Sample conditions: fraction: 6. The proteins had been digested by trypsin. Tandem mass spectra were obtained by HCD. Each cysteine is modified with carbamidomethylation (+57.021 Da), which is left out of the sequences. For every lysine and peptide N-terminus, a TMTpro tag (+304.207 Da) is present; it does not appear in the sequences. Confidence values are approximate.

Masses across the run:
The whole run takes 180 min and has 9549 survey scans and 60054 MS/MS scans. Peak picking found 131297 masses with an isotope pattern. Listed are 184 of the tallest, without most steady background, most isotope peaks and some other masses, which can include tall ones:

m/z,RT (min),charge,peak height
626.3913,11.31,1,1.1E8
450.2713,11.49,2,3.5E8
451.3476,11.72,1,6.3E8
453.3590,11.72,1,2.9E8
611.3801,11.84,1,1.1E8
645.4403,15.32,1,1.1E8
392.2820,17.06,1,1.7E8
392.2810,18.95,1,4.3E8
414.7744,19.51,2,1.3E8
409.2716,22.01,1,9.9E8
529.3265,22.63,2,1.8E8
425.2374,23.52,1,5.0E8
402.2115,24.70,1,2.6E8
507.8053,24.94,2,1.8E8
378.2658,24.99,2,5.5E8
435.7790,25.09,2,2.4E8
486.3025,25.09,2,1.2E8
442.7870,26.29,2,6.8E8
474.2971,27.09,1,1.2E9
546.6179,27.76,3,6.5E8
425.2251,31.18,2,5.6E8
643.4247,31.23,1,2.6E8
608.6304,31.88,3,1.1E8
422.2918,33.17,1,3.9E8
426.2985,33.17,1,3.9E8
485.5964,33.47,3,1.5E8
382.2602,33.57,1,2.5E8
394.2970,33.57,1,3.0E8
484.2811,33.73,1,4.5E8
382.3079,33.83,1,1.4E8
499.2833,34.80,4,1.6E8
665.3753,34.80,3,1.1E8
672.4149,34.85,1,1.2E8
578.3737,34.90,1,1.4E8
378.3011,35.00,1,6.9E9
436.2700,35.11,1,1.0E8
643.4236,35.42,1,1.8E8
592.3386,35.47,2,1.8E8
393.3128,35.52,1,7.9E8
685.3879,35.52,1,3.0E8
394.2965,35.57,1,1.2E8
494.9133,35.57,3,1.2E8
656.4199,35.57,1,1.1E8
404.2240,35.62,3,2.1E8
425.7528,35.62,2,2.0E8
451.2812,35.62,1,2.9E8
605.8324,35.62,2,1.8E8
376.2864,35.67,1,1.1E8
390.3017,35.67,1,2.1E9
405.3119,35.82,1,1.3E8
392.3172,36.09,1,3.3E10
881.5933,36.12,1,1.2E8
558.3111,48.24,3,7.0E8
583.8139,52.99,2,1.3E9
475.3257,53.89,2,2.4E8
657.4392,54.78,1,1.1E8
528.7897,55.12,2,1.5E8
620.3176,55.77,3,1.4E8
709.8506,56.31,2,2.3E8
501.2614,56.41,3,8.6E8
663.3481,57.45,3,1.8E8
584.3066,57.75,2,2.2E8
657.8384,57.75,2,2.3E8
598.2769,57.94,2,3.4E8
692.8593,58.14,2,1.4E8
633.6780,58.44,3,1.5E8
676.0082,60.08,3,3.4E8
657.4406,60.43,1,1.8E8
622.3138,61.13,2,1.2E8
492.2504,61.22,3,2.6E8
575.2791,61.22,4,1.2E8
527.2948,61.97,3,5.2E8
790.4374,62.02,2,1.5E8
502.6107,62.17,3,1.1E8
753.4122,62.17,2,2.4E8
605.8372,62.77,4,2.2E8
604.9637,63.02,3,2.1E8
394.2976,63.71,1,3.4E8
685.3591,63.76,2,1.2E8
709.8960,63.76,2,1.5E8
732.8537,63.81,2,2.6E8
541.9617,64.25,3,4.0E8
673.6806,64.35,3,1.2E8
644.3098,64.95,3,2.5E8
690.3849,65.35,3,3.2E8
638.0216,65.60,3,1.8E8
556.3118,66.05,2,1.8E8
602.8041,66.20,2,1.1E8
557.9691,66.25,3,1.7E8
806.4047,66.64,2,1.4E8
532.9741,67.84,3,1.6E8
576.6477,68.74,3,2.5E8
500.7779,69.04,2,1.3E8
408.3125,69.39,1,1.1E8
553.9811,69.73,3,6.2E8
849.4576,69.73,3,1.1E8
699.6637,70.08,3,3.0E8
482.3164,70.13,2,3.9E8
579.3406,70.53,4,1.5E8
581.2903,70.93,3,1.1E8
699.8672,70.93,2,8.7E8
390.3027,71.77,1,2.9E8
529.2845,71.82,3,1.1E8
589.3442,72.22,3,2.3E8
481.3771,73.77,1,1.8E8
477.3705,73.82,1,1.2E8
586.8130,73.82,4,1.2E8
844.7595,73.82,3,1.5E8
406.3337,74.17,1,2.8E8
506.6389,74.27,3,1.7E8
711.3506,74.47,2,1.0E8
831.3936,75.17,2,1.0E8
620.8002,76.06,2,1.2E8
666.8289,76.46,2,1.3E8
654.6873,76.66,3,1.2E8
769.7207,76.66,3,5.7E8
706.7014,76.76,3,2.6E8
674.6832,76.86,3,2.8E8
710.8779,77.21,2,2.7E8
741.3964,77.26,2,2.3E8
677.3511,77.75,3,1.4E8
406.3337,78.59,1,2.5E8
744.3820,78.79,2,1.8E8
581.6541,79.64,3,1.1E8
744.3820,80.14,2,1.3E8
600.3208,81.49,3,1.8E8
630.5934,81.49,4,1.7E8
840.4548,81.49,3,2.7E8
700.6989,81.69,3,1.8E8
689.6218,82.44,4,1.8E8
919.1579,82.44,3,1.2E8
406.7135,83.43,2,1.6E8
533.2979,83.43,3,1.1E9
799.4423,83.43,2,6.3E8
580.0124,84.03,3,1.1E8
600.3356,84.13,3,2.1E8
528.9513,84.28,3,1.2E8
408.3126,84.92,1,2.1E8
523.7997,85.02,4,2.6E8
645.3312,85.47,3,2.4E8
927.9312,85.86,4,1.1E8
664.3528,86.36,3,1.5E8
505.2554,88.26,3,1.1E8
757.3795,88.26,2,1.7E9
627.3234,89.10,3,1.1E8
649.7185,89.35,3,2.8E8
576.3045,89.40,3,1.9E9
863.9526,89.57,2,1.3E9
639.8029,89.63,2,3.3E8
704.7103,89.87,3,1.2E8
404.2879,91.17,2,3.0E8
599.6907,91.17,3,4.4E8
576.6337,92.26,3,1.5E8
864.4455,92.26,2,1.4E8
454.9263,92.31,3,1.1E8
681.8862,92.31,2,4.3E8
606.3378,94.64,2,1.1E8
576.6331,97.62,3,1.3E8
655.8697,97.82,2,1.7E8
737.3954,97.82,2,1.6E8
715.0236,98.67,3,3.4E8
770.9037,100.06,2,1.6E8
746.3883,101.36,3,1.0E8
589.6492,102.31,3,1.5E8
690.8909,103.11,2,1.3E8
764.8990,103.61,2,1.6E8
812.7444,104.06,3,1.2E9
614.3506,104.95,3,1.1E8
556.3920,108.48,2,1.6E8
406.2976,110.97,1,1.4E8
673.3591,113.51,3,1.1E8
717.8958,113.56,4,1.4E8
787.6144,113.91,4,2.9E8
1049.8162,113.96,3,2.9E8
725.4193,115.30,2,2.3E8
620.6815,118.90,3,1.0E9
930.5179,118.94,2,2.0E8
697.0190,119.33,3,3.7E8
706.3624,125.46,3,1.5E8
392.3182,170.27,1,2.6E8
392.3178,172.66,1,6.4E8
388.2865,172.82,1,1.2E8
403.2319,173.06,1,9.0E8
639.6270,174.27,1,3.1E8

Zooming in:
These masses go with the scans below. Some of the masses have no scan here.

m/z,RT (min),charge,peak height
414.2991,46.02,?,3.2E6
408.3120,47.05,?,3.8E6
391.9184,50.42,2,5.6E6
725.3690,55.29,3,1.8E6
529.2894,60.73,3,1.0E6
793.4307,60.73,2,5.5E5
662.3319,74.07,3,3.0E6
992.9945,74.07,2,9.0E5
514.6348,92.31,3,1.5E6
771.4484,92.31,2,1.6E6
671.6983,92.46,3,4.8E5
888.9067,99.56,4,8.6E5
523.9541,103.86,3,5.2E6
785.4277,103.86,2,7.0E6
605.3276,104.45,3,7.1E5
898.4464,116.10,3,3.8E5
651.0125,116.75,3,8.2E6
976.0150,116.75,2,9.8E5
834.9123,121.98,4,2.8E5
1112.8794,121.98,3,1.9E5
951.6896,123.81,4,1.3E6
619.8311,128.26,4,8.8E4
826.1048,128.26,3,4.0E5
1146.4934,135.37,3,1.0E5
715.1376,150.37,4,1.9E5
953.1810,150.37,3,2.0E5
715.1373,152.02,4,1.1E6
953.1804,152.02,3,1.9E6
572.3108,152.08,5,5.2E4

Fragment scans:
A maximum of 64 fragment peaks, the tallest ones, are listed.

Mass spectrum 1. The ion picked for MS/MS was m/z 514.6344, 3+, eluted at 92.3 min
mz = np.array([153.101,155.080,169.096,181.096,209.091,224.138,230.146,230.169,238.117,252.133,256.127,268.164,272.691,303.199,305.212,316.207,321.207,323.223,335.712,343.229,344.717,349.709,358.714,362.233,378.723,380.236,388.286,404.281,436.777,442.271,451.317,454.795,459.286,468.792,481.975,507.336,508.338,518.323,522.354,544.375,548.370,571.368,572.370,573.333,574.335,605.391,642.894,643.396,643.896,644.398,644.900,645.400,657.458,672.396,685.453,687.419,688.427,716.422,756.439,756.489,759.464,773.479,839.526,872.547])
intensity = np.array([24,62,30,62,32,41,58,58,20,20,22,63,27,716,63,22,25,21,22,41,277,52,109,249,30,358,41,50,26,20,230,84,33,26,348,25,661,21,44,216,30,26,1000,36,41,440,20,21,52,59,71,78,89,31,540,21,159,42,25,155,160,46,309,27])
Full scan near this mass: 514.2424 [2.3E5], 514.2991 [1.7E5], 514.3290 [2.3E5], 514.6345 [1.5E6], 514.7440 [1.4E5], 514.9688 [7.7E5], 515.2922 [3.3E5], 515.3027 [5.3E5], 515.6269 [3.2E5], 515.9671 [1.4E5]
Best hit: GPILAT[+79.9663]PGK
ID confidence: very high
Other candidates: -
Explained peaks:
572.370: b3+
303.199: y3++
508.338: y2+
685.453: b4+
605.391: y3+
380.236: y5-H3PO4++
481.975: p-H3PO4+++
839.526: b6-H3PO4+
344.717: y4-H3PO4++
362.233: b1+
451.317: y1+
544.375: a3+
759.464: y5-H3PO4+
688.427: y4-H3PO4+
756.489: b5+
657.458: a4+
305.212: tag ion
155.080: internal PG
459.286: b2+
872.547: y6-H3PO4+
436.777: y6-H3PO4++

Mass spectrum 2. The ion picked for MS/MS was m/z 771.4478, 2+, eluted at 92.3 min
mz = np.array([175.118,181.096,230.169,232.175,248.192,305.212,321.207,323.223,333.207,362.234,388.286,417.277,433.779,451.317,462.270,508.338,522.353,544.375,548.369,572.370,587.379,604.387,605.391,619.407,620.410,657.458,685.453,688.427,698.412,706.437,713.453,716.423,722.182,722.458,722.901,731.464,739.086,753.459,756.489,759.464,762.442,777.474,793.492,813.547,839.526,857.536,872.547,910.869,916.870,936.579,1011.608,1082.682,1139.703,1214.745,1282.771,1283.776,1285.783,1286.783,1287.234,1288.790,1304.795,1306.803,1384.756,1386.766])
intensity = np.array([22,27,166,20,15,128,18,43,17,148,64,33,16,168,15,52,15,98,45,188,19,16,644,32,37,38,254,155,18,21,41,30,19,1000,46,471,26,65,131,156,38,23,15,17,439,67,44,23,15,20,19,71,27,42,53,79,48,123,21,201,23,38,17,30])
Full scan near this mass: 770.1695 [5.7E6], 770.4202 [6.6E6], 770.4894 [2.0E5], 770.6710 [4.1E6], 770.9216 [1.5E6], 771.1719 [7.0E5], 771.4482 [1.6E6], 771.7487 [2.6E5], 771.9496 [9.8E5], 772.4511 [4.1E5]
Same neutral mass as scan 1, in a different charge state and at about the same time. The peaks in common include that scan's b1+, b3+, b4+, b5+, y1+, y2+ and y3+.
Best hit: GPILAT[+79.9663]PGK
ID confidence: very high
Other candidates: -
Explained peaks:
722.458: p-H3PO4++
605.391: y3+
839.526: b6-H3PO4+
685.453: b4+
572.370: b3+
451.317: y1+
759.464: y5-H3PO4+
688.427: y4-H3PO4+
362.234: b1+
756.489: b5+
305.212: tag ion
544.375: a3+
1082.682: y8-H3PO4+
508.338: y2+
872.547: y6-H3PO4+
762.442: p-H2O++
657.458: a4+
936.579: b7-H3PO4+
587.379: y3-H2O+

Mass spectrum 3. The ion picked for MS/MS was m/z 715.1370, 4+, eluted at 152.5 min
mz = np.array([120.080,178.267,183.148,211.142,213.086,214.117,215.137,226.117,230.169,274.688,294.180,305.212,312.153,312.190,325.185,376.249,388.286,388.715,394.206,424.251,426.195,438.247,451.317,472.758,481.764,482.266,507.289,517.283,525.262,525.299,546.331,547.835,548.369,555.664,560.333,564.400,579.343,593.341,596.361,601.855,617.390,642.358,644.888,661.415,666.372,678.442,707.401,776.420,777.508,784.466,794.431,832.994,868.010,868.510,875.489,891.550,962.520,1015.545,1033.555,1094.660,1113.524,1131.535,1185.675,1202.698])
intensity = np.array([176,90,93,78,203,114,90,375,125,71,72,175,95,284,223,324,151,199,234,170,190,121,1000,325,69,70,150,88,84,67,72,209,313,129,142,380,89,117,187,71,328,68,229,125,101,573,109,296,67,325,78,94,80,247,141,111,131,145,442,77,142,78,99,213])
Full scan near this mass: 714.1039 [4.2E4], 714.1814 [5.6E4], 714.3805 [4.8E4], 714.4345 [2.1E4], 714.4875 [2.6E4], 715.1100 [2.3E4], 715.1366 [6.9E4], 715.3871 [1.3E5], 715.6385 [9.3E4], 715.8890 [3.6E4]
Best hit: APSFS[+79.9663]VSAPQVSIPDVNVNLK
ID confidence: high
Other candidates: APSFSVS[+79.9663]APQVSIPDVNVNLK - very low
Explained peaks (first sequence):
451.317: y1+
678.442: y3+
1033.555: b8-H3PO4+
564.400: y2+
226.117: internal PQ
376.249: b1+
776.420: b5-H3PO4+
325.185: internal PQV
1202.698: y8+
213.086: internal PD
426.195: internal PDVN
120.080: Imm-F
305.212: tag ion
1113.524: b8-H2O+
560.333: b3+
875.489: b6-H3PO4+
962.520: b7-H3PO4+
661.415: y3-NH3+
593.341: y8-NH3++
214.117: internal VN
891.550: y5+
707.401: b4+
1185.675: y8-NH3+
312.153: internal PDV
183.148: internal IP-CO
525.262: internal PDVNV
1131.535: b8+
211.142: internal IP
601.855: y8++
777.508: y4+
525.299: internal PQVSI

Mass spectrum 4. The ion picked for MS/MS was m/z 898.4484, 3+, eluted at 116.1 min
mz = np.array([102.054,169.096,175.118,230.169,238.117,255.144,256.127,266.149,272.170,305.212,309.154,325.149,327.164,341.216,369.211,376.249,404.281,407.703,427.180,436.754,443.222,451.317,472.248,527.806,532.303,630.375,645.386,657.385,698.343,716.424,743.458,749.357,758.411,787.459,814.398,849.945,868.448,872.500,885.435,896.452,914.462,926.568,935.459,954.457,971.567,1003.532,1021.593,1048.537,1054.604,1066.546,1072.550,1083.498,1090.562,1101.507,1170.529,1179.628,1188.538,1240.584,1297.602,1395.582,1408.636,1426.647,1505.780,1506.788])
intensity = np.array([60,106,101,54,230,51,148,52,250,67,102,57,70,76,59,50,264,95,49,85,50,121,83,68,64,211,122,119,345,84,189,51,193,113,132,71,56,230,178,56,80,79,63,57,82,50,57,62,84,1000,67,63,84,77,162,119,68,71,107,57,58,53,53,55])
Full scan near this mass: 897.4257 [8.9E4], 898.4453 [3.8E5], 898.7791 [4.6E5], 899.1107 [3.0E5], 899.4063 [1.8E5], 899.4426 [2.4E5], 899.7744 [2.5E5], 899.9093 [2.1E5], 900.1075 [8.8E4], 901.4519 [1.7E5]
Best hit: ASS[+79.9663]LAASESPASALPTGIPEAEPR
ID confidence: low
Other candidates: AS[+79.9663]SLAASESPASALPTGIPEAEPR - low
Explained peaks (first sequence):
1066.546: y10+
698.343: y6+
272.170: y2+
238.117: internal SPA-H2O
885.435: b6+
1170.529: b9-H2O+
256.127: internal SPA
814.398: b5+
645.386: b4-H3PO4+
1179.628: y11+
787.459: b6-H3PO4+
169.096: internal PA
175.118: y1+
1090.562: b9-H3PO4+
716.424: b5-H3PO4+
472.248: y4+
1101.507: b8+
327.164: internal PASA
1188.538: b9+
305.212: tag ion
532.303: b3-H3PO4+
1083.498: b8-H2O+
1048.537: y10-H2O+
102.054: Imm-E
369.211: internal SALP
954.457: b7-H2O+
868.448: y8+
1506.788: y15+ M+1
1505.780: y15+
255.144: y2-NH3+
1003.532: b8-H3PO4+
376.249: b1+
427.180: internal PEAE

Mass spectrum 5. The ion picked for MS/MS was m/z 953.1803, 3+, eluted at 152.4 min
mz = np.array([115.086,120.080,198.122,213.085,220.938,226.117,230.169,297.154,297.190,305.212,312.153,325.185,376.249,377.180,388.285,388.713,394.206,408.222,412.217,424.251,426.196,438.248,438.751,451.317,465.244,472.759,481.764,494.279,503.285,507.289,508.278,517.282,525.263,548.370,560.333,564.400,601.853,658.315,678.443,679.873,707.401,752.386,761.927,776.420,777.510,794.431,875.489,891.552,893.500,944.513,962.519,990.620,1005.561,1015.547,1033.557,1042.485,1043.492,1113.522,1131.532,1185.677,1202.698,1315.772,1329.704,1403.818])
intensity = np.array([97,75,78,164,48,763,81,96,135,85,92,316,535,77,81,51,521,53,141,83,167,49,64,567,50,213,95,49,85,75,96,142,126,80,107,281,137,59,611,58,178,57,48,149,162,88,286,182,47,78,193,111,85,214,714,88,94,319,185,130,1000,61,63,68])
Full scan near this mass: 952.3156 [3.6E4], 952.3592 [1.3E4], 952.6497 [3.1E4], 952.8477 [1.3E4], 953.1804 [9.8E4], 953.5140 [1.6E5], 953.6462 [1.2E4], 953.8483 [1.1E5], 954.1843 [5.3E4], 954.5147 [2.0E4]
The same neutral mass as scan 3, at another charge and at about the same time. The peaks in common include scan 3's b8+, y1+, y2+, y3+, y4+, y5+, y8+ and y8++.
Best hit: APSFS[+79.9663]VSAPQVSIPDVNVNLK
ID confidence: high
Other candidates: APSFSVS[+79.9663]APQVSIPDVNVNLK - very low
Explained peaks (first sequence):
1202.698: y8+
226.117: internal PQ
1033.557: b8-H3PO4+
678.443: y3+
451.317: y1+
376.249: b1+
1113.522: b8-H2O+
325.185: internal PQV
875.489: b6-H3PO4+
564.400: y2+
962.519: b7-H3PO4+
1131.532: b8+
891.552: y5+
707.401: b4+
426.196: internal PDVN
213.085: internal PD
777.510: y4+
776.420: b5-H3PO4+
412.217: internal PQVS
601.853: y8++
1185.677: y8-NH3+
525.263: internal PDVNV
990.620: y6+
560.333: b3+
297.154: internal APQ
1043.492: b7-H2O+ M+1
312.153: internal PDV
1042.485: b7-H2O+
305.212: tag ion
198.122: internal PQ-CO
120.080: Imm-F
1315.772: y9+

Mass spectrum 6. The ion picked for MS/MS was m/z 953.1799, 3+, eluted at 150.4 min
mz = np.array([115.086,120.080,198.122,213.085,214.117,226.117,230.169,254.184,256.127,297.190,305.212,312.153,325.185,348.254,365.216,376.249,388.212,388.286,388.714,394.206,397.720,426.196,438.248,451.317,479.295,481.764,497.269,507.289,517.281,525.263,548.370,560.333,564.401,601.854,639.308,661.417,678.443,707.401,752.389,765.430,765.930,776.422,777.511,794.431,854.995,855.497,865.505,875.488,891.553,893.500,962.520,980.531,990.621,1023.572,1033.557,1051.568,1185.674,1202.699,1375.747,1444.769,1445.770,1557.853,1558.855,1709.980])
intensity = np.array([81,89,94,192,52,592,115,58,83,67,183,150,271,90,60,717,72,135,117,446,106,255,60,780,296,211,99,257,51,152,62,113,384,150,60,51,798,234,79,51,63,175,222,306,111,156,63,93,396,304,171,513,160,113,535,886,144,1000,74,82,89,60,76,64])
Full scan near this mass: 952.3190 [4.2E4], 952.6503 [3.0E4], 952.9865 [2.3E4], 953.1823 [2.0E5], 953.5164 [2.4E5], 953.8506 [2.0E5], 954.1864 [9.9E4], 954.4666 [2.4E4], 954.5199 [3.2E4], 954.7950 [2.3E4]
The same neutral mass as scan 3, at another charge, but 2 min earlier. A modification may sit on another residue here, which would move the fragments between the two sites. The peaks in common include scan 3's b4+, y1+, y2+, y3+, y4+, y5+, y8+ and y8++.
Best hit: APSFSVSAPQVS[+79.9663]IPDVNVNLK
ID confidence: very high
Other candidates: -
Explained peaks:
1202.699: y8+
1051.568: b8+
678.443: y3+
451.317: y1+
376.249: b1+
226.117: internal PQ
1033.557: b8-H2O+
980.531: b7+
891.553: y5+
564.401: y2+
794.431: b5+
893.500: b6+
325.185: internal PQV
426.196: internal PDVN
707.401: b4+
777.511: y4+
213.085: internal PD
305.212: tag ion
776.422: b5-H2O+
962.520: b7-H2O+
990.621: y6+
855.497: y13-H3PO4++ M+1
525.263: internal PDVNV
601.854: y8++
312.153: internal PDV
1185.674: y8-NH3+
560.333: b3+
1023.572: a8+
854.995: y13-H3PO4++
198.122: internal PQ-CO
875.488: b6-H2O+
348.254: a1+
120.080: Imm-F
1445.770: b12-H3PO4+ M+1
256.127: internal SAP
1444.769: b12-H3PO4+
1558.855: b13-H3PO4+ M+1
1375.747: b11+
865.505: a6+
639.308: internal PDVNVN
1557.853: b13-H3PO4+
214.117: internal VN
661.417: y3-NH3+

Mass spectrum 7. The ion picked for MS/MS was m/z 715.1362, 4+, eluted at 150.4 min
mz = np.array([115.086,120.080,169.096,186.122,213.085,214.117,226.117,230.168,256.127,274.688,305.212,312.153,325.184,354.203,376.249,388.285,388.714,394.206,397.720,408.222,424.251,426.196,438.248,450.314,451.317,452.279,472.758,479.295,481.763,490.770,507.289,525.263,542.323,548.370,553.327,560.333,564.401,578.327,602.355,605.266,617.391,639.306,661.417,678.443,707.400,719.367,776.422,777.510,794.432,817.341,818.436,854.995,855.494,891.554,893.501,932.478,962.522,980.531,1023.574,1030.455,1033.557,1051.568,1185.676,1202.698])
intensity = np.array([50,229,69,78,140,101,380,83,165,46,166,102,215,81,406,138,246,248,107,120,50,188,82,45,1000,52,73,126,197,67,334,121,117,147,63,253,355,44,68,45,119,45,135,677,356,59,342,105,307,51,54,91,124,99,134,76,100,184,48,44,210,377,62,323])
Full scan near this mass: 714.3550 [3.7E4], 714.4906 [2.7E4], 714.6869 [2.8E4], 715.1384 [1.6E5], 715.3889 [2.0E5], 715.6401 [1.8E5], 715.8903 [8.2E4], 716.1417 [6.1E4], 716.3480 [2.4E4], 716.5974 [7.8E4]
Same neutral mass as scan 6, in a different charge state and at about the same time. Shared peaks include scan 6's b7+, b8+, y1+, y2+, y3+, y4+, y5+ and y8+.
Best hit: APSFSVSAPQVS[+79.9663]IPDVNVNLK
ID confidence: very high
Other candidates: -
Explained peaks:
451.317: y1+
678.443: y3+
376.249: b1+
226.117: internal PQ
1051.568: b8+
707.400: b4+
564.401: y2+
776.422: b5-H2O+
1202.698: y8+
794.432: b5+
560.333: b3+
120.080: Imm-F
325.184: internal PQV
1033.557: b8-H2O+
426.196: internal PDVN
980.531: b7+
305.212: tag ion
256.127: internal SAP
213.085: internal PD
661.417: y3-NH3+
893.501: b6+
855.494: y13-H3PO4++ M+1
525.263: internal PDVNV
542.323: b3-H2O+
777.510: y4+
312.153: internal PDV
214.117: internal VN
962.522: b7-H2O+
891.554: y5+
854.995: y13-H3PO4++
186.122: internal VN-CO
169.096: internal AP
553.327: y7++
1185.676: y8-NH3+
1023.574: a8+
605.266: internal PQVS[+79.9663]I
639.306: internal PDVNVN

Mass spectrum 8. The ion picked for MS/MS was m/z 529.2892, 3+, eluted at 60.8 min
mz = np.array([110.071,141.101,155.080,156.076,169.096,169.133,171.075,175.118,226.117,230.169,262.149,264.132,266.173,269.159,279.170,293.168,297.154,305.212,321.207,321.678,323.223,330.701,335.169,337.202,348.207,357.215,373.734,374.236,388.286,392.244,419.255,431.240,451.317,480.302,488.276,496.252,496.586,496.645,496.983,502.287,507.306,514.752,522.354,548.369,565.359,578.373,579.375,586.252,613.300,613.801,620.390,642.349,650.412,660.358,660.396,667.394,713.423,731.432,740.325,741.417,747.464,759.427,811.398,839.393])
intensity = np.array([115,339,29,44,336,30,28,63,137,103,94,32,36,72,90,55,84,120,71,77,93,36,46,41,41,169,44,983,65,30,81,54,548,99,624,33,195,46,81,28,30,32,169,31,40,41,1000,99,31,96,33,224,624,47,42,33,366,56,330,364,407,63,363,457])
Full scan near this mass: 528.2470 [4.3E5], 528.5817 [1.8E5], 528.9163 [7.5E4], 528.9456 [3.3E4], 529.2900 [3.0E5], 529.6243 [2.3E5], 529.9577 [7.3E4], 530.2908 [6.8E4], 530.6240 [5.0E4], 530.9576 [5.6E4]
Best hit: NS[+79.9663]PGVPAGAK
ID confidence: very high
Other candidates: -
Explained peaks:
579.375: y3+
374.236: y5++
488.276: b2-H3PO4+
650.412: y4+
451.317: y1+
839.393: b5+
747.464: y5+
741.417: b5-H3PO4+
811.398: a5+
141.101: internal PA-CO
169.096: internal PA
740.325: b4+
642.349: b4-H3PO4+
522.354: y2+
226.117: internal PAG
305.212: tag ion
586.252: b2+
297.154: internal PAGA
419.255: b1+
155.080: internal PG

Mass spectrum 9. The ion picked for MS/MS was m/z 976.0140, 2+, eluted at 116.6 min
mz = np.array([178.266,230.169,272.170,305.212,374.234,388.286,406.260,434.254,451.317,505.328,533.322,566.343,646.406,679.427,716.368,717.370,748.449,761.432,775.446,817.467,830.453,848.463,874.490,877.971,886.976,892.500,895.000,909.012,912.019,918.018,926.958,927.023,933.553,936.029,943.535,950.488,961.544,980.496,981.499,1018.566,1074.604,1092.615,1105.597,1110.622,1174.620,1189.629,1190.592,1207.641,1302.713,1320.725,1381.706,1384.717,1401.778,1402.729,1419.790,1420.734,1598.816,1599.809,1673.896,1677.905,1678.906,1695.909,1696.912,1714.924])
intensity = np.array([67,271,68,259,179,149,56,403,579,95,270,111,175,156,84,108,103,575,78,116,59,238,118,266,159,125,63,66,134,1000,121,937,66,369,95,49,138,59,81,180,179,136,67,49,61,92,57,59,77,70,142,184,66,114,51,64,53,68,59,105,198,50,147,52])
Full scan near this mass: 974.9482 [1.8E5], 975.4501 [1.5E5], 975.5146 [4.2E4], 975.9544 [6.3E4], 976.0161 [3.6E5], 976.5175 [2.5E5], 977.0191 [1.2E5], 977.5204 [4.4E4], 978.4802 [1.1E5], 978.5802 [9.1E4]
Best hit: EVLDSLGSS[+79.9663]LDK
ID confidence: very high
Other candidates: -
Explained peaks:
927.023: p-H3PO4++
451.317: y1+
761.432: b4+
434.254: b1+
533.322: b2+
305.212: tag ion
848.463: b5+
1018.566: b7+
646.406: b3+
679.427: y3+
961.544: b6+
1092.615: y8-H3PO4+
892.500: y6-H3PO4+
1402.729: b11-H3PO4+
566.343: y2+
748.449: y4-H3PO4+
505.328: a2+
943.535: b6-H2O+
1320.725: y10-H3PO4+
1105.597: b8+
933.553: a6+
1174.620: b9-H3PO4+
830.453: b5-H2O+
1207.641: y9-H3PO4+
1190.592: y8+
406.260: a1+
1419.790: y11-H3PO4+

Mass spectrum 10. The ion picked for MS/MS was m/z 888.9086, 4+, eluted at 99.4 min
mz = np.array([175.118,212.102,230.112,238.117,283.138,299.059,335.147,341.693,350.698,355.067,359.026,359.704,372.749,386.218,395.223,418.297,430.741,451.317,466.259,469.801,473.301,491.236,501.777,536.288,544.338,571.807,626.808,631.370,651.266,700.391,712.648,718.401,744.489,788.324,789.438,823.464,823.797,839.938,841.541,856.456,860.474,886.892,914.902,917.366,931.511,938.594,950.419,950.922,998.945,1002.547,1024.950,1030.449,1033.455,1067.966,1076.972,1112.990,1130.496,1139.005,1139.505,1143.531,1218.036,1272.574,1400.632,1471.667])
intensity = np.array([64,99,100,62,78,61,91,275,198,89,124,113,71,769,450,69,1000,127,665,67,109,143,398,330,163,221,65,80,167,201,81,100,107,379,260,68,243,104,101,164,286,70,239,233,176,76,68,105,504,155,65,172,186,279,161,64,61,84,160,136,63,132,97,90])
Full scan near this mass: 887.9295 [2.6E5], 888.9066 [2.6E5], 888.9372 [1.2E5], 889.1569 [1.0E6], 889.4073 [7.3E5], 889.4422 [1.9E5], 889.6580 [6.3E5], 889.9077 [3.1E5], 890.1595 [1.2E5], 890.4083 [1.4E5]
Best hit: PAASSAAAAS[+79.9663]AAASSPAGGGGEAQELLEHCGVCR
ID confidence: low
Other candidates: PAASSAAAASAAASS[+79.9663]PAGGGGEAQELLEHCGVCR - very low
Explained peaks (first sequence):
998.945: y19++
788.324: y6+
860.474: b7+
789.438: b6+
914.902: y17++
917.366: y7+
700.391: b5-H2O+
1033.455: y20-H2O++
931.511: b8+
1030.449: y8+
651.266: y5+
544.338: b3+
1076.972: y21-H2O++
1002.547: b9+
491.236: y4+
1143.531: y9+
1272.574: y10+
473.301: b2+
950.922: y18++ M+1
230.112: internal AAS
718.401: b5+
212.102: internal AAS-H2O
1400.632: y11+
335.147: y2+
1471.667: y12+
631.370: b4+
283.138: internal PAGG
950.419: y18++
1112.990: y22-NH3++
175.118: y1+

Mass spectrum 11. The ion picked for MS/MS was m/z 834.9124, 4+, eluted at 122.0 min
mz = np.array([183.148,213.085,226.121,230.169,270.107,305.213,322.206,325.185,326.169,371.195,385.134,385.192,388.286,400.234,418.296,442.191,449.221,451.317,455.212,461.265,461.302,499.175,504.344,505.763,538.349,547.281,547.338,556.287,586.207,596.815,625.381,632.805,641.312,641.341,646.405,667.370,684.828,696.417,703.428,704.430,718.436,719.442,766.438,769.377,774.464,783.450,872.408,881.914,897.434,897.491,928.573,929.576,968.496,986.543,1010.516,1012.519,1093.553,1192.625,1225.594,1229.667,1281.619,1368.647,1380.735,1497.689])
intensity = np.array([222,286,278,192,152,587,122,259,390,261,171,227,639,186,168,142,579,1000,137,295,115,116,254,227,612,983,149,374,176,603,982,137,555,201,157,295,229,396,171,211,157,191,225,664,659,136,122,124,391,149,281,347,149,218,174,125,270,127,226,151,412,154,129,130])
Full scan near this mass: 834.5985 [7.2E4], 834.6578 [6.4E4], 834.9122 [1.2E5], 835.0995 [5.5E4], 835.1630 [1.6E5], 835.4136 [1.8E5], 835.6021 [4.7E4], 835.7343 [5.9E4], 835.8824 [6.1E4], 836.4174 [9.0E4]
Best hit: SS[+79.9663]PLQLTVAVSGDTVESPGDDNSASSK
ID confidence: high
Other candidates: S[+79.9663]SPLQLTVAVSGDTVESPGDDNSASSK - very low
Explained peaks (first sequence):
451.317: y1+
625.381: y3+
769.377: b4+
538.349: y2+
305.213: tag ion
641.312: y10++
1281.619: y10+
696.417: y4+
897.434: b5+
461.265: b2-H3PO4+
1093.553: b7-H2O+
684.828: y11++
586.207: internal PGDDNS
1010.516: b6+
385.134: internal PGDD
1368.647: y11+
270.107: internal PGD
897.491: y6+
632.805: y10-NH3++
783.450: y5+
1497.689: y12+
1380.735: b10+
1192.625: b8-H2O+
1012.519: y7+
499.175: internal PGDDN

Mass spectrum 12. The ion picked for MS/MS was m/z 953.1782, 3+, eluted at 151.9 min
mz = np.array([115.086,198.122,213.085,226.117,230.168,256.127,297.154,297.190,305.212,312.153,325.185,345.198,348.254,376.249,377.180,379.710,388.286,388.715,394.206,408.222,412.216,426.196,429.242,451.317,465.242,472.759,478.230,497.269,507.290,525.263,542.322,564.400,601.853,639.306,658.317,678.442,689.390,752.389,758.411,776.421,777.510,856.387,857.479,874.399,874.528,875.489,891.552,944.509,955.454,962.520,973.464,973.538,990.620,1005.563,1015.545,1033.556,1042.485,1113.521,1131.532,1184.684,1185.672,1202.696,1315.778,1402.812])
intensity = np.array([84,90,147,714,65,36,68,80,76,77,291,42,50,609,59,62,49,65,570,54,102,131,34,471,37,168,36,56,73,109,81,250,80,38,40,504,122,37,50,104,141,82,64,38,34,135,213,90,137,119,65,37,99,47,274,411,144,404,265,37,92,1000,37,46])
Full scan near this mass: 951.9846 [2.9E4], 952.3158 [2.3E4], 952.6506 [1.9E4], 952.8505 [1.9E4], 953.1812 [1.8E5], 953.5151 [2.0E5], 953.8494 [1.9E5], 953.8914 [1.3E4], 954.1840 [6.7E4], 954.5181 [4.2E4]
The same neutral mass as scan 7, in a different charge state, but 2 min later. A modification may sit on another residue here, which would move the fragments between the two sites. Recurring here: that scan's b1+, y1+, y2+, y3+, y4+, y5+ and y8+.
Best hit: APS[+79.9663]FSVSAPQVSIPDVNVNLK
ID confidence: very high
Other candidates: -
Explained peaks:
1202.696: y8+
226.117: internal PQ
376.249: b1+
678.442: y3+
451.317: y1+
1033.556: b8-H3PO4+
1113.521: b8-H2O+
325.185: internal PQV
1131.532: b8+
564.400: y2+
891.552: y5+
213.085: internal PD
1042.485: b7-H2O+
777.510: y4+
955.454: b6-H2O+
875.489: b6-H3PO4+
426.196: internal PDVN
689.390: b4-H3PO4+
962.520: b7-H3PO4+
525.263: internal PDVNV
776.421: b5-H3PO4+
412.216: internal PQVS
990.620: y6+
1185.672: y8-NH3+
198.122: internal PQ-CO
856.387: b5-H2O+
542.322: b3-H3PO4+
601.853: y8++
312.153: internal PDV
305.212: tag ion
297.154: internal APQ
973.464: b6+
348.254: a1+
1402.812: y10+
874.399: b5+
639.306: internal PDVNVN
1315.778: y9+
1184.684: y8-H2O+
256.127: internal SAP
874.528: y5-NH3+

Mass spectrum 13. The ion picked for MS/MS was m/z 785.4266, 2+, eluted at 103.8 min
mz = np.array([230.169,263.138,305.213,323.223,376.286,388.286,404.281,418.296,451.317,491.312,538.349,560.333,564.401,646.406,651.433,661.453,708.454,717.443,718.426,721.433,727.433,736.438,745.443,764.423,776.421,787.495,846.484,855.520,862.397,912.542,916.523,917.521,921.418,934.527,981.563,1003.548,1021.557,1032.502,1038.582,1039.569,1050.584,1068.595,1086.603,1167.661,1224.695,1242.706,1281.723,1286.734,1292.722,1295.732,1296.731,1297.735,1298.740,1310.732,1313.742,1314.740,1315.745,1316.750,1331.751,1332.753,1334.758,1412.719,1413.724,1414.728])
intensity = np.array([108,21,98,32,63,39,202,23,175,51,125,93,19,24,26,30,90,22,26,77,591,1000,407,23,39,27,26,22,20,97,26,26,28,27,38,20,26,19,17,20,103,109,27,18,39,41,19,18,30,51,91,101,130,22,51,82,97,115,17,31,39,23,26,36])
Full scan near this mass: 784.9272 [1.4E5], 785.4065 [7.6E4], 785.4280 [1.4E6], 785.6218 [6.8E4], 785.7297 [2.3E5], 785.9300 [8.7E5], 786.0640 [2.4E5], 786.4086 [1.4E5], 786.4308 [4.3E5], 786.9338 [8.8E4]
Best hit: VSS[+79.9663]GFGLSK
ID confidence: very high
Other candidates: -
Explained peaks:
736.438: p-H3PO4++
404.281: b1+
451.317: y1+
538.349: y2+
1068.595: y8-H3PO4+
305.213: tag ion
912.542: y6+
560.333: b3-H3PO4+
708.454: y4+
376.286: a1+
491.312: b2+
776.421: p-H2O++
981.563: y7-H3PO4+
934.527: b7-H3PO4+
1021.557: b8-H3PO4+
651.433: y3+
764.423: b5-H3PO4+
855.520: y5+
862.397: b5+
1032.502: b7+

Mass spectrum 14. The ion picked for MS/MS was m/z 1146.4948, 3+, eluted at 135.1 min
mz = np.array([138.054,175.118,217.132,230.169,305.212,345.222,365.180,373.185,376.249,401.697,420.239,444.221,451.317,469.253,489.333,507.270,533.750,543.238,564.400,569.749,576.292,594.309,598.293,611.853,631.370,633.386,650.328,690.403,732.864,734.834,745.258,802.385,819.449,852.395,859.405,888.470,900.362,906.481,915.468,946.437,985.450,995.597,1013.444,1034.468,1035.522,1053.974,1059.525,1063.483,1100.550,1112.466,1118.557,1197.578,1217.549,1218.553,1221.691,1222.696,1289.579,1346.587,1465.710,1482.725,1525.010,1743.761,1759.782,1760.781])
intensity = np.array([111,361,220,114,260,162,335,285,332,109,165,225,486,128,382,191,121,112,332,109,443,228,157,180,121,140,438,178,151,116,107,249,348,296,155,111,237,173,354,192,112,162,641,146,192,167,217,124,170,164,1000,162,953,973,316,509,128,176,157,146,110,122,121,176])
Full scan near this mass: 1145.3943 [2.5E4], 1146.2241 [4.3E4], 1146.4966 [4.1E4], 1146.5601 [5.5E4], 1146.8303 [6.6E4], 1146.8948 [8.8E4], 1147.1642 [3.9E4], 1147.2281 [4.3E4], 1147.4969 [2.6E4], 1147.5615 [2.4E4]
Best hit: AIGSGESET[+79.9663]PPST[+79.9663]PTSQEPSSSGGFEFFR
ID confidence: moderate
Other candidates: AIGSGESET[+79.9663]PPS[+79.9663]TPTSQEPSSSGGFEFFR - very low
Explained peaks (first sequence):
1118.557: b9-H3PO4+
1218.553: y11+ M+1
1217.549: y11+
489.333: b2+
175.118: y1+
819.449: b6+
376.249: b1+
373.185: y5++
305.212: tag ion
802.385: y6+
946.437: y8+
1035.522: b8+
690.403: b5+
1346.587: y12+
1760.781: y16+ M+1
906.481: b7+
598.293: y4+
859.405: y7+
633.386: b4+
469.253: y3+
1759.782: y16+
543.238: internal PTSQE
888.470: b7-H2O+
401.697: y6++

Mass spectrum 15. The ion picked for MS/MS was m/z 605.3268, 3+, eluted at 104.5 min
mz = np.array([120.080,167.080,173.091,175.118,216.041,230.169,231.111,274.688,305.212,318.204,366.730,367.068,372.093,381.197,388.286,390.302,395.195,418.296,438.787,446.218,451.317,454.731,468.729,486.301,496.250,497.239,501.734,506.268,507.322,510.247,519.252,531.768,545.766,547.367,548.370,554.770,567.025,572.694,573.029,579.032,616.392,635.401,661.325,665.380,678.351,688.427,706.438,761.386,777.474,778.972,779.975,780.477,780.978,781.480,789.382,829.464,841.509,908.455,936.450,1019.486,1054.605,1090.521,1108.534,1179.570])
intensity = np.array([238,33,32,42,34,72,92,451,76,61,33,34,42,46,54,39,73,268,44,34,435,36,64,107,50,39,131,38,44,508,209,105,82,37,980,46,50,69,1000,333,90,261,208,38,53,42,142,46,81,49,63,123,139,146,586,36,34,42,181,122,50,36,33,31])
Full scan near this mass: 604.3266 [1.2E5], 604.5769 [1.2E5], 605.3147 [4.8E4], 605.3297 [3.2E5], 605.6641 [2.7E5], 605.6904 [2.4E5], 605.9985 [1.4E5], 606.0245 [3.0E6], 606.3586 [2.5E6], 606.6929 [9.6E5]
Best hit: IY[+79.9663]QFTAASPK
ID confidence: very high
Other candidates: -
Explained peaks:
548.370: y2+
789.382: b3+
274.688: y2++
451.317: y1+
418.296: b1+
635.401: y3+
120.080: Imm-F
661.325: b2+
936.450: b4+
706.438: y4+
1019.486: b5-H2O+
777.474: y5+
305.212: tag ion
318.204: y3++
761.386: a3+
908.455: a4+
688.427: y4-H2O+
372.093: internal Y[+79.9663]Q
390.302: a1+
1090.521: b6-H2O+
216.041: Imm-Y(ph)
1108.534: b6+
173.091: internal TA
1179.570: b7+

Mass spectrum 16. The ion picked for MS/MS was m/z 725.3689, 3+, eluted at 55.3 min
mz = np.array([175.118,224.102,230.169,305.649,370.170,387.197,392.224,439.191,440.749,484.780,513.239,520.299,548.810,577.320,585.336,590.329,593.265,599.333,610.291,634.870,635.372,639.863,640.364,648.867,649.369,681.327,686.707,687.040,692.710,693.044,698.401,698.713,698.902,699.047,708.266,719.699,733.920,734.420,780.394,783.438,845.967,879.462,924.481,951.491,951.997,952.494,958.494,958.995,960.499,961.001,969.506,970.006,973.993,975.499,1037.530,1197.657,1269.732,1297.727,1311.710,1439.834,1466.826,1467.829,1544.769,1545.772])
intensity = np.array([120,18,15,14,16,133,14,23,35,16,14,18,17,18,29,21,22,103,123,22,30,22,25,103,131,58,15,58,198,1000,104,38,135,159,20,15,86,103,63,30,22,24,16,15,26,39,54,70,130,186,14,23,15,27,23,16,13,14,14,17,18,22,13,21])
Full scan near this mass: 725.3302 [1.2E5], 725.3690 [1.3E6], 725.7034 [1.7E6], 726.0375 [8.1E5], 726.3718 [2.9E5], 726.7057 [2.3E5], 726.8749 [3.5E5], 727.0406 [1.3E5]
Best hit: ARPGGGPAAGTVVAPGS[+79.9663]PDR
ID confidence: very high
Other candidates: -
Explained peaks:
692.710: p-H3PO4+++
698.902: b13++ M+1
387.197: y3+
649.369: b12++ M+1
610.291: y6-H3PO4+
175.118: y1+
698.401: b13++
648.867: b12++
734.420: b14++ M+1
599.333: b11++
733.920: b14++
780.394: y8-H3PO4+
681.327: y7-H3PO4+
440.749: b7-NH3++
783.438: b6-NH3+
640.364: b12-H2O++ M+1
879.462: y9-H3PO4+
1037.530: y11-H3PO4+
639.863: b12-H2O++
1467.829: b14+ M+1
590.329: b11-H2O++
1545.772: y18-H3PO4+ M+1
708.266: y6+
520.299: b9++
1466.826: b14+
548.810: b10++
370.170: y3-NH3+
484.780: b8++
1197.657: b11+
719.699: p-NH3+++
513.239: y5-H3PO4+
392.224: b6-NH3++
305.649: y6-H3PO4++
1544.769: y18-H3PO4+

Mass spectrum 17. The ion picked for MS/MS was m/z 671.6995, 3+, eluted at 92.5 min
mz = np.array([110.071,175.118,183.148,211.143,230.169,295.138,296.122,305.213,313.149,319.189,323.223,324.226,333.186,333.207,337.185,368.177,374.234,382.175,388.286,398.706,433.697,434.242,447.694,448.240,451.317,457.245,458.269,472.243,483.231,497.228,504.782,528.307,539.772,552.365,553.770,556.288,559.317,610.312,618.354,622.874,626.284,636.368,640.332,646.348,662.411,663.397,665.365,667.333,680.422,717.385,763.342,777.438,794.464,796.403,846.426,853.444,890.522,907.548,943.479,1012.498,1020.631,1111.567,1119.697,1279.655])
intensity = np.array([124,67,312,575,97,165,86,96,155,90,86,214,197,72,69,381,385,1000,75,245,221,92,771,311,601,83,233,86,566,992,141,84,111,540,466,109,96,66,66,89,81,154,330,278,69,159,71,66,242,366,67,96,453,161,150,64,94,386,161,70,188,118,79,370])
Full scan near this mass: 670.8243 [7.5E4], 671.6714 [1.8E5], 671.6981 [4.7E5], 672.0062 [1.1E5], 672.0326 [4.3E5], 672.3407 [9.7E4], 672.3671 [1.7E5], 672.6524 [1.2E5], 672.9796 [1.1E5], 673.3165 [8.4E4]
Best hit: S[+79.9663]PGHMVILNQTK
ID confidence: very high
Other candidates: -
Explained peaks:
382.175: b4++
497.228: b6++
447.694: b5++
451.317: y1+
552.365: y2+
553.770: b7++
794.464: y4+
907.548: y5+
448.240: b6-H3PO4++
398.706: b5-H3PO4++
680.422: y3+
333.186: b4-H3PO4++
1020.631: y6+
796.403: b5-H3PO4+
663.397: y3-NH3+
504.782: b7-H3PO4++
110.071: Imm-H
777.438: y4-NH3+
305.213: tag ion
890.522: y5-NH3+
528.307: b3-H3PO4+
626.284: b3+
1119.697: y7+
665.365: b4-H3PO4+
662.411: y3-H2O+
763.342: b4+
610.312: b8++
667.333: b9++

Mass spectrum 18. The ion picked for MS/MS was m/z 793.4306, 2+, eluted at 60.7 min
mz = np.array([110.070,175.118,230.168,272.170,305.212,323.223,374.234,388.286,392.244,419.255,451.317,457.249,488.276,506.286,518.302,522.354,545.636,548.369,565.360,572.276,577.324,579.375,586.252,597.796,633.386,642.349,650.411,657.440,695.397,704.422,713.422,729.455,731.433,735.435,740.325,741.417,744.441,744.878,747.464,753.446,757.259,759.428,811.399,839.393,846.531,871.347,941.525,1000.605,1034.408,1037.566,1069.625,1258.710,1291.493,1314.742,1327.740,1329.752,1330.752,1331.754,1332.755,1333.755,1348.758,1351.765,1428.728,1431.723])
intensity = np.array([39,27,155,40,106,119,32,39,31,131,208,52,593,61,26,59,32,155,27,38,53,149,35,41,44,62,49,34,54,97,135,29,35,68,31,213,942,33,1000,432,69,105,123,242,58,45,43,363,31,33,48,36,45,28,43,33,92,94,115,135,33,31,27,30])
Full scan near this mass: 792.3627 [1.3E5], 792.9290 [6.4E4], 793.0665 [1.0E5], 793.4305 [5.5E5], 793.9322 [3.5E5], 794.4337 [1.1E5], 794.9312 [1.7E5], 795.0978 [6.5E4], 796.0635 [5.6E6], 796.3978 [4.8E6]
Same neutral mass as scan 8, at another charge and at about the same time. Shared peaks include that scan's b4+, b5+, y1+, y2+, y3+, y4+, y5+ and y5++.
Best hit: NS[+79.9663]PGVPAGAK
ID confidence: very high
Other candidates: -
Explained peaks:
747.464: y5+
744.441: p-H3PO4++
488.276: b2-H3PO4+
1000.605: y8+
839.393: b5+
741.417: b5-H3PO4+
451.317: y1+
579.375: y3+
419.255: b1+
811.399: a5+
305.212: tag ion
642.349: b4-H3PO4+
522.354: y2+
846.531: y6+
650.411: y4+
1069.625: y9-H3PO4+
633.386: y4-NH3+
586.252: b2+
1037.566: b9-H3PO4+
374.234: y5++
740.325: b4+

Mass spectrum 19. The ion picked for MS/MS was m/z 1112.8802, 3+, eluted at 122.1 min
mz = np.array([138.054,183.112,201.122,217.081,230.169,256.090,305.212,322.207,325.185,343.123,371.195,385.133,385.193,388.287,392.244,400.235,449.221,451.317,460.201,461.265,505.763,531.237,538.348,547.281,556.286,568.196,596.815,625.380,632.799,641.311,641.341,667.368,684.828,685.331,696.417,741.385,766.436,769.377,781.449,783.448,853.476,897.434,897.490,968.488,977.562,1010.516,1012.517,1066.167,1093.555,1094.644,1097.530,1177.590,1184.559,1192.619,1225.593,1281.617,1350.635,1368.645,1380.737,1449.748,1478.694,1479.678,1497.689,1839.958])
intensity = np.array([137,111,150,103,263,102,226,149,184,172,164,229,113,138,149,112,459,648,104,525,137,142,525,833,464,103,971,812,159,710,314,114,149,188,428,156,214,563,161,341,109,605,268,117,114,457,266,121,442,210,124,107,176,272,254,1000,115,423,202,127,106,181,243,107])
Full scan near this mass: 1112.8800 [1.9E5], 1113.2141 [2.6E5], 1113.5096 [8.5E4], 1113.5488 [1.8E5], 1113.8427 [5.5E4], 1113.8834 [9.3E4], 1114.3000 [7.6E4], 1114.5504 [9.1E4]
The same neutral mass as scan 11, at another charge and at about the same time. Recurring here: that scan's y5+, y6+, y7+, y10+, y10++, y11+, y11++ and y12+.
Best hit: SS[+79.9663]PLQLTVAVSGDTVESPGDDNSASSK
ID confidence: high
Other candidates: -
Explained peaks:
1281.617: y10+
625.380: y3+
641.311: y10++
451.317: y1+
897.434: b5+
769.377: b4+
461.265: b2-H3PO4+
538.348: y2+
1010.516: b6+
1093.555: b7-H2O+
696.417: y4+
1368.645: y11+
783.448: y5+
1192.619: b8-H2O+
897.490: y6+
1012.517: y7+
1497.689: y12+
385.133: internal PGDD
305.212: tag ion
1380.737: b10+
685.331: y11++ M+1
1479.678: y12-H2O+
1184.559: y9+
632.799: y10-NH3++
741.385: a4+
201.122: internal TV
392.244: b1+
684.828: y11++
1449.748: b11-H2O+
1350.635: y11-H2O+
183.112: internal TV-H2O
217.081: internal DT

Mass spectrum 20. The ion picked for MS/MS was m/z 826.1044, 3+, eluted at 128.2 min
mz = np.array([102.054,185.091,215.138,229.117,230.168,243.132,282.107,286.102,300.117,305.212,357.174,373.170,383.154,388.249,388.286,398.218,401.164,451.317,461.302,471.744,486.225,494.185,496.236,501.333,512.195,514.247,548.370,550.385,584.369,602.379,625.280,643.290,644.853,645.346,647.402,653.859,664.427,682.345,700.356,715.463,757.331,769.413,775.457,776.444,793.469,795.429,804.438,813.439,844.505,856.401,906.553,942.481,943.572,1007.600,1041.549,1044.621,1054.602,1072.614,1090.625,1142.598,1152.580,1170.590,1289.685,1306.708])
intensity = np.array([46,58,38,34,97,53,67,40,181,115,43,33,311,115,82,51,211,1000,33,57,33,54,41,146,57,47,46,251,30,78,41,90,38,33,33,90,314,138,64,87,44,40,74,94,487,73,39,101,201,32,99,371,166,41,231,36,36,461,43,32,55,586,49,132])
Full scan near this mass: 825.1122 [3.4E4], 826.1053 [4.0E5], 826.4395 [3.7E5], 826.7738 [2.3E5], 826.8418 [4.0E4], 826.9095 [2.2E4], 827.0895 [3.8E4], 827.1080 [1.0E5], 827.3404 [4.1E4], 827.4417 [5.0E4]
Best hit: T[+79.9663]ITLEVEPSDTIENVK
ID confidence: very high
Other candidates: -
Explained peaks:
451.317: y1+
1170.590: b7+
793.469: y4+
1072.614: b7-H3PO4+
942.481: b5+
664.427: y3+
550.385: y2+
1041.549: b6+
401.164: internal PSDT
844.505: b5-H3PO4+
300.117: internal PSD
943.572: b6-H3PO4+
501.333: b2-H3PO4+
682.345: b3-H2O+
1306.708: y9+
305.212: tag ion
813.439: b4+
906.553: y5+
776.444: y4-NH3+
653.859: y9++
643.290: internal PSDTIE
715.463: b4-H3PO4+
602.379: b3-H3PO4+
775.457: y4-H2O+
795.429: b4-H2O+
282.107: internal PSD-H2O
700.356: b3+
185.091: internal PS
1152.580: b7-H2O+
243.132: internal LE
1289.685: y9-NH3+
514.247: internal PSDTI
102.054: Imm-E
357.174: internal IEN
1007.600: y6+
644.853: y9-H2O++
215.138: internal IT
229.117: internal EV
645.346: y9-NH3++
486.225: b1+
647.402: y3-NH3+
1142.598: a7+

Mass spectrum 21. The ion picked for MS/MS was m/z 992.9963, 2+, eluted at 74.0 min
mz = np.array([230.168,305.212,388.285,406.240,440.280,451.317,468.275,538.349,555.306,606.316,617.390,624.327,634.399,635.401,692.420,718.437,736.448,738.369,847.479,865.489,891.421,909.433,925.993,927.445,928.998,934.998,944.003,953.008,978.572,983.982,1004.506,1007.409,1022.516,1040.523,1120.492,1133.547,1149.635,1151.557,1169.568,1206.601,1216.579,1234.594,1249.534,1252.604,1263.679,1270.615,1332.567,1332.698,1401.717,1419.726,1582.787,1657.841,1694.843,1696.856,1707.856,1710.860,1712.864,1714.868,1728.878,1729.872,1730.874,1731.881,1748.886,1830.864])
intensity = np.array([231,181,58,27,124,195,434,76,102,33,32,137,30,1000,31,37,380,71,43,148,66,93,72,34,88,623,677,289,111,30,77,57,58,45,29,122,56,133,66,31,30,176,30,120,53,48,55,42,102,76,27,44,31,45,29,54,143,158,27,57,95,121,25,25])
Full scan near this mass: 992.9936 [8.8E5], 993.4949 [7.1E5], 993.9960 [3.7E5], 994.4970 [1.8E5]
Best hit: YSS[+79.9663]NGNLETPSK
ID confidence: very high
Other candidates: -
Explained peaks:
635.401: y3+
944.003: p-H3PO4++
468.275: b1+
736.448: y4+
451.317: y1+
305.212: tag ion
865.489: y5+
624.327: b3-H3PO4+
1151.557: b8-H3PO4+
440.280: a1+
1252.604: b9-H3PO4+
978.572: y6+
555.306: b2+
909.433: b6-H3PO4+
538.349: y2+
1419.726: y11-H3PO4+
738.369: b4-H3PO4+
1022.516: b7-H3PO4+
1007.409: b6+
1149.635: y8+
1332.567: b9-H2O+
1263.679: y9+
847.479: y5-H2O+
1332.698: y10-H3PO4+
718.437: y4-H2O+
617.390: y3-H2O+
983.982: p-H2O++
1249.534: b8+
1120.492: b7+

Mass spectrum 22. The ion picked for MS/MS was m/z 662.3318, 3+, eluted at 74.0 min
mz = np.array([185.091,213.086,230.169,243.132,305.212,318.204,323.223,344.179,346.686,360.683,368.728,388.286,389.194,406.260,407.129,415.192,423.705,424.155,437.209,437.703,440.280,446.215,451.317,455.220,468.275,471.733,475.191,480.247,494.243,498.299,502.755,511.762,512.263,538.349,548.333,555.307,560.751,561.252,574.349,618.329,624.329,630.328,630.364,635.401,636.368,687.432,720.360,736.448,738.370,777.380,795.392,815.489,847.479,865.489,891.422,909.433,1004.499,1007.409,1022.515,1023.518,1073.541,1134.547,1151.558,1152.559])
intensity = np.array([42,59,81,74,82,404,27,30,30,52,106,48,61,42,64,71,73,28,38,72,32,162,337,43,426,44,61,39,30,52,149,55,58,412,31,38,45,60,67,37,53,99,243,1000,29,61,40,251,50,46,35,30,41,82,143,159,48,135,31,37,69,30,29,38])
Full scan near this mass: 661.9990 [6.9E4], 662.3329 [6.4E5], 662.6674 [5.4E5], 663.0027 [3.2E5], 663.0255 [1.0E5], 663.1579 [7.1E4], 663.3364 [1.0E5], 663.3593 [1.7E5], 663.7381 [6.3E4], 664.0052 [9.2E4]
The same neutral mass as scan 21, in a different charge state and at about the same time. The peaks in common include that scan's b1+, b2+, b6+, y1+, y2+, y3+, y4+ and y5+.
Best hit: YSS[+79.9663]NGNLETPSK
ID confidence: high
Other candidates: -
Explained peaks:
635.401: y3+
468.275: b1+
538.349: y2+
318.204: y3++
451.317: y1+
736.448: y4+
909.433: b6-H3PO4+
1007.409: b6+
368.728: y4++
865.489: y5+
305.212: tag ion
243.132: internal LE
624.329: b3-H3PO4+
738.370: b4-H3PO4+
185.091: internal PS
847.479: y5-H2O+
1152.559: b8-H3PO4+ M+1
555.307: b2+
1023.518: b7-H3PO4+ M+1
795.392: b5-H3PO4+
440.280: a1+
1022.515: b7-H3PO4+
344.179: internal LET
1151.558: b8-H3PO4+

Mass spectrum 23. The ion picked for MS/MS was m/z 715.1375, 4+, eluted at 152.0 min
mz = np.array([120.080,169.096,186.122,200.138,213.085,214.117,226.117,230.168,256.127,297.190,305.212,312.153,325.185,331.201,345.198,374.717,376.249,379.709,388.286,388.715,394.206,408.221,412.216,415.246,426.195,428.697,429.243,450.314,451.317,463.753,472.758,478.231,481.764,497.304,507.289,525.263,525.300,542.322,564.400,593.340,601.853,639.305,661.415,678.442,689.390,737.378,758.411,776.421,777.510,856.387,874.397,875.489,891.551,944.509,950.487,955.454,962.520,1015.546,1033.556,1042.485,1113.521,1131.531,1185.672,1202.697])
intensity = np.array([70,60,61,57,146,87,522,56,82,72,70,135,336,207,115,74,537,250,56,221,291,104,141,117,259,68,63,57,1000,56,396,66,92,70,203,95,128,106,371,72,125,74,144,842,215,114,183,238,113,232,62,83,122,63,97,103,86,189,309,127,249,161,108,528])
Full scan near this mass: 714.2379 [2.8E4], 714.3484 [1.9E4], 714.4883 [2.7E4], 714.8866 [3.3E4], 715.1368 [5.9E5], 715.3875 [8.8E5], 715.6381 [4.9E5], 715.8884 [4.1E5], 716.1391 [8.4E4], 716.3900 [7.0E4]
The same neutral mass as scan 5, in a different charge state and at about the same time. A modification may sit on another residue here, which would move the fragments between the two sites. Shared peaks include scan 5's b8+, y1+, y2+, y3+, y4+, y5+, y8+ and y8++.
Best hit: APS[+79.9663]FSVSAPQVSIPDVNVNLK
ID confidence: very high
Other candidates: -
Explained peaks:
451.317: y1+
678.442: y3+
376.249: b1+
1202.697: y8+
226.117: internal PQ
564.400: y2+
325.185: internal PQV
1033.556: b8-H3PO4+
426.195: internal PDVN
1113.521: b8-H2O+
776.421: b5-H3PO4+
856.387: b5-H2O+
689.390: b4-H3PO4+
1131.531: b8+
213.085: internal PD
661.415: y3-NH3+
412.216: internal PQVS
312.153: internal PDV
525.300: internal PQVSI
1042.485: b7-H2O+
601.853: y8++
891.551: y5+
777.510: y4+
1185.672: y8-NH3+
542.322: b3-H3PO4+
955.454: b6-H2O+
525.263: internal PDVNV
214.117: internal VN
962.520: b7-H3PO4+
875.489: b6-H3PO4+
256.127: internal SAP
639.305: internal PDVNVN
593.340: y8-NH3++
305.212: tag ion
120.080: Imm-F
874.397: b5+
186.122: internal VN-CO
169.096: internal AP

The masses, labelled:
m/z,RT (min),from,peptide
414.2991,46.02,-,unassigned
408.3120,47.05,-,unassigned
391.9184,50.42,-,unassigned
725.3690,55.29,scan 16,ARPGGGPAAGTVVAPGS[+79.9663]PDR
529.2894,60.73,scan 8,NS[+79.9663]PGVPAGAK
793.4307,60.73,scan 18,NS[+79.9663]PGVPAGAK
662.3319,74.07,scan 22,YSS[+79.9663]NGNLETPSK
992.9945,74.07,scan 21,YSS[+79.9663]NGNLETPSK
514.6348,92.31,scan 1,GPILAT[+79.9663]PGK
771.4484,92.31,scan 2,GPILAT[+79.9663]PGK
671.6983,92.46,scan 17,S[+79.9663]PGHMVILNQTK
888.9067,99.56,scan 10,PAASSAAAAS[+79.9663]AAASSPAGGGGEAQELLEHCGVCR (site uncertain)
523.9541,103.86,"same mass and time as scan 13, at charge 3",VSS[+79.9663]GFGLSK
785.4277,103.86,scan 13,VSS[+79.9663]GFGLSK
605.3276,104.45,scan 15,IY[+79.9663]QFTAASPK
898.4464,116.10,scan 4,ASS[+79.9663]LAASESPASALPTGIPEAEPR (site uncertain)
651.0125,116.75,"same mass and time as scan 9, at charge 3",EVLDSLGSS[+79.9663]LDK
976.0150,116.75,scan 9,EVLDSLGSS[+79.9663]LDK
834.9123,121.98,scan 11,SS[+79.9663]PLQLTVAVSGDTVESPGDDNSASSK (site uncertain)
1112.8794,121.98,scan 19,SS[+79.9663]PLQLTVAVSGDTVESPGDDNSASSK
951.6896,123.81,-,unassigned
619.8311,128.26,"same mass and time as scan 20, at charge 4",T[+79.9663]ITLEVEPSDTIENVK
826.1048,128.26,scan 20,T[+79.9663]ITLEVEPSDTIENVK
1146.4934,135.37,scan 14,AIGSGESET[+79.9663]PPST[+79.9663]PTSQEPSSSGGFEFFR (site uncertain)
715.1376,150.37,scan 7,APSFSVSAPQVS[+79.9663]IPDVNVNLK
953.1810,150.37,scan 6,APSFSVSAPQVS[+79.9663]IPDVNVNLK
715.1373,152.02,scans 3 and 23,APS[+79.9663]FSVSAPQVSIPDVNVNLK
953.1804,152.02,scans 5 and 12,APS[+79.9663]FSVSAPQVSIPDVNVNLK
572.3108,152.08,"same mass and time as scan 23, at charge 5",APS[+79.9663]FSVSAPQVSIPDVNVNLK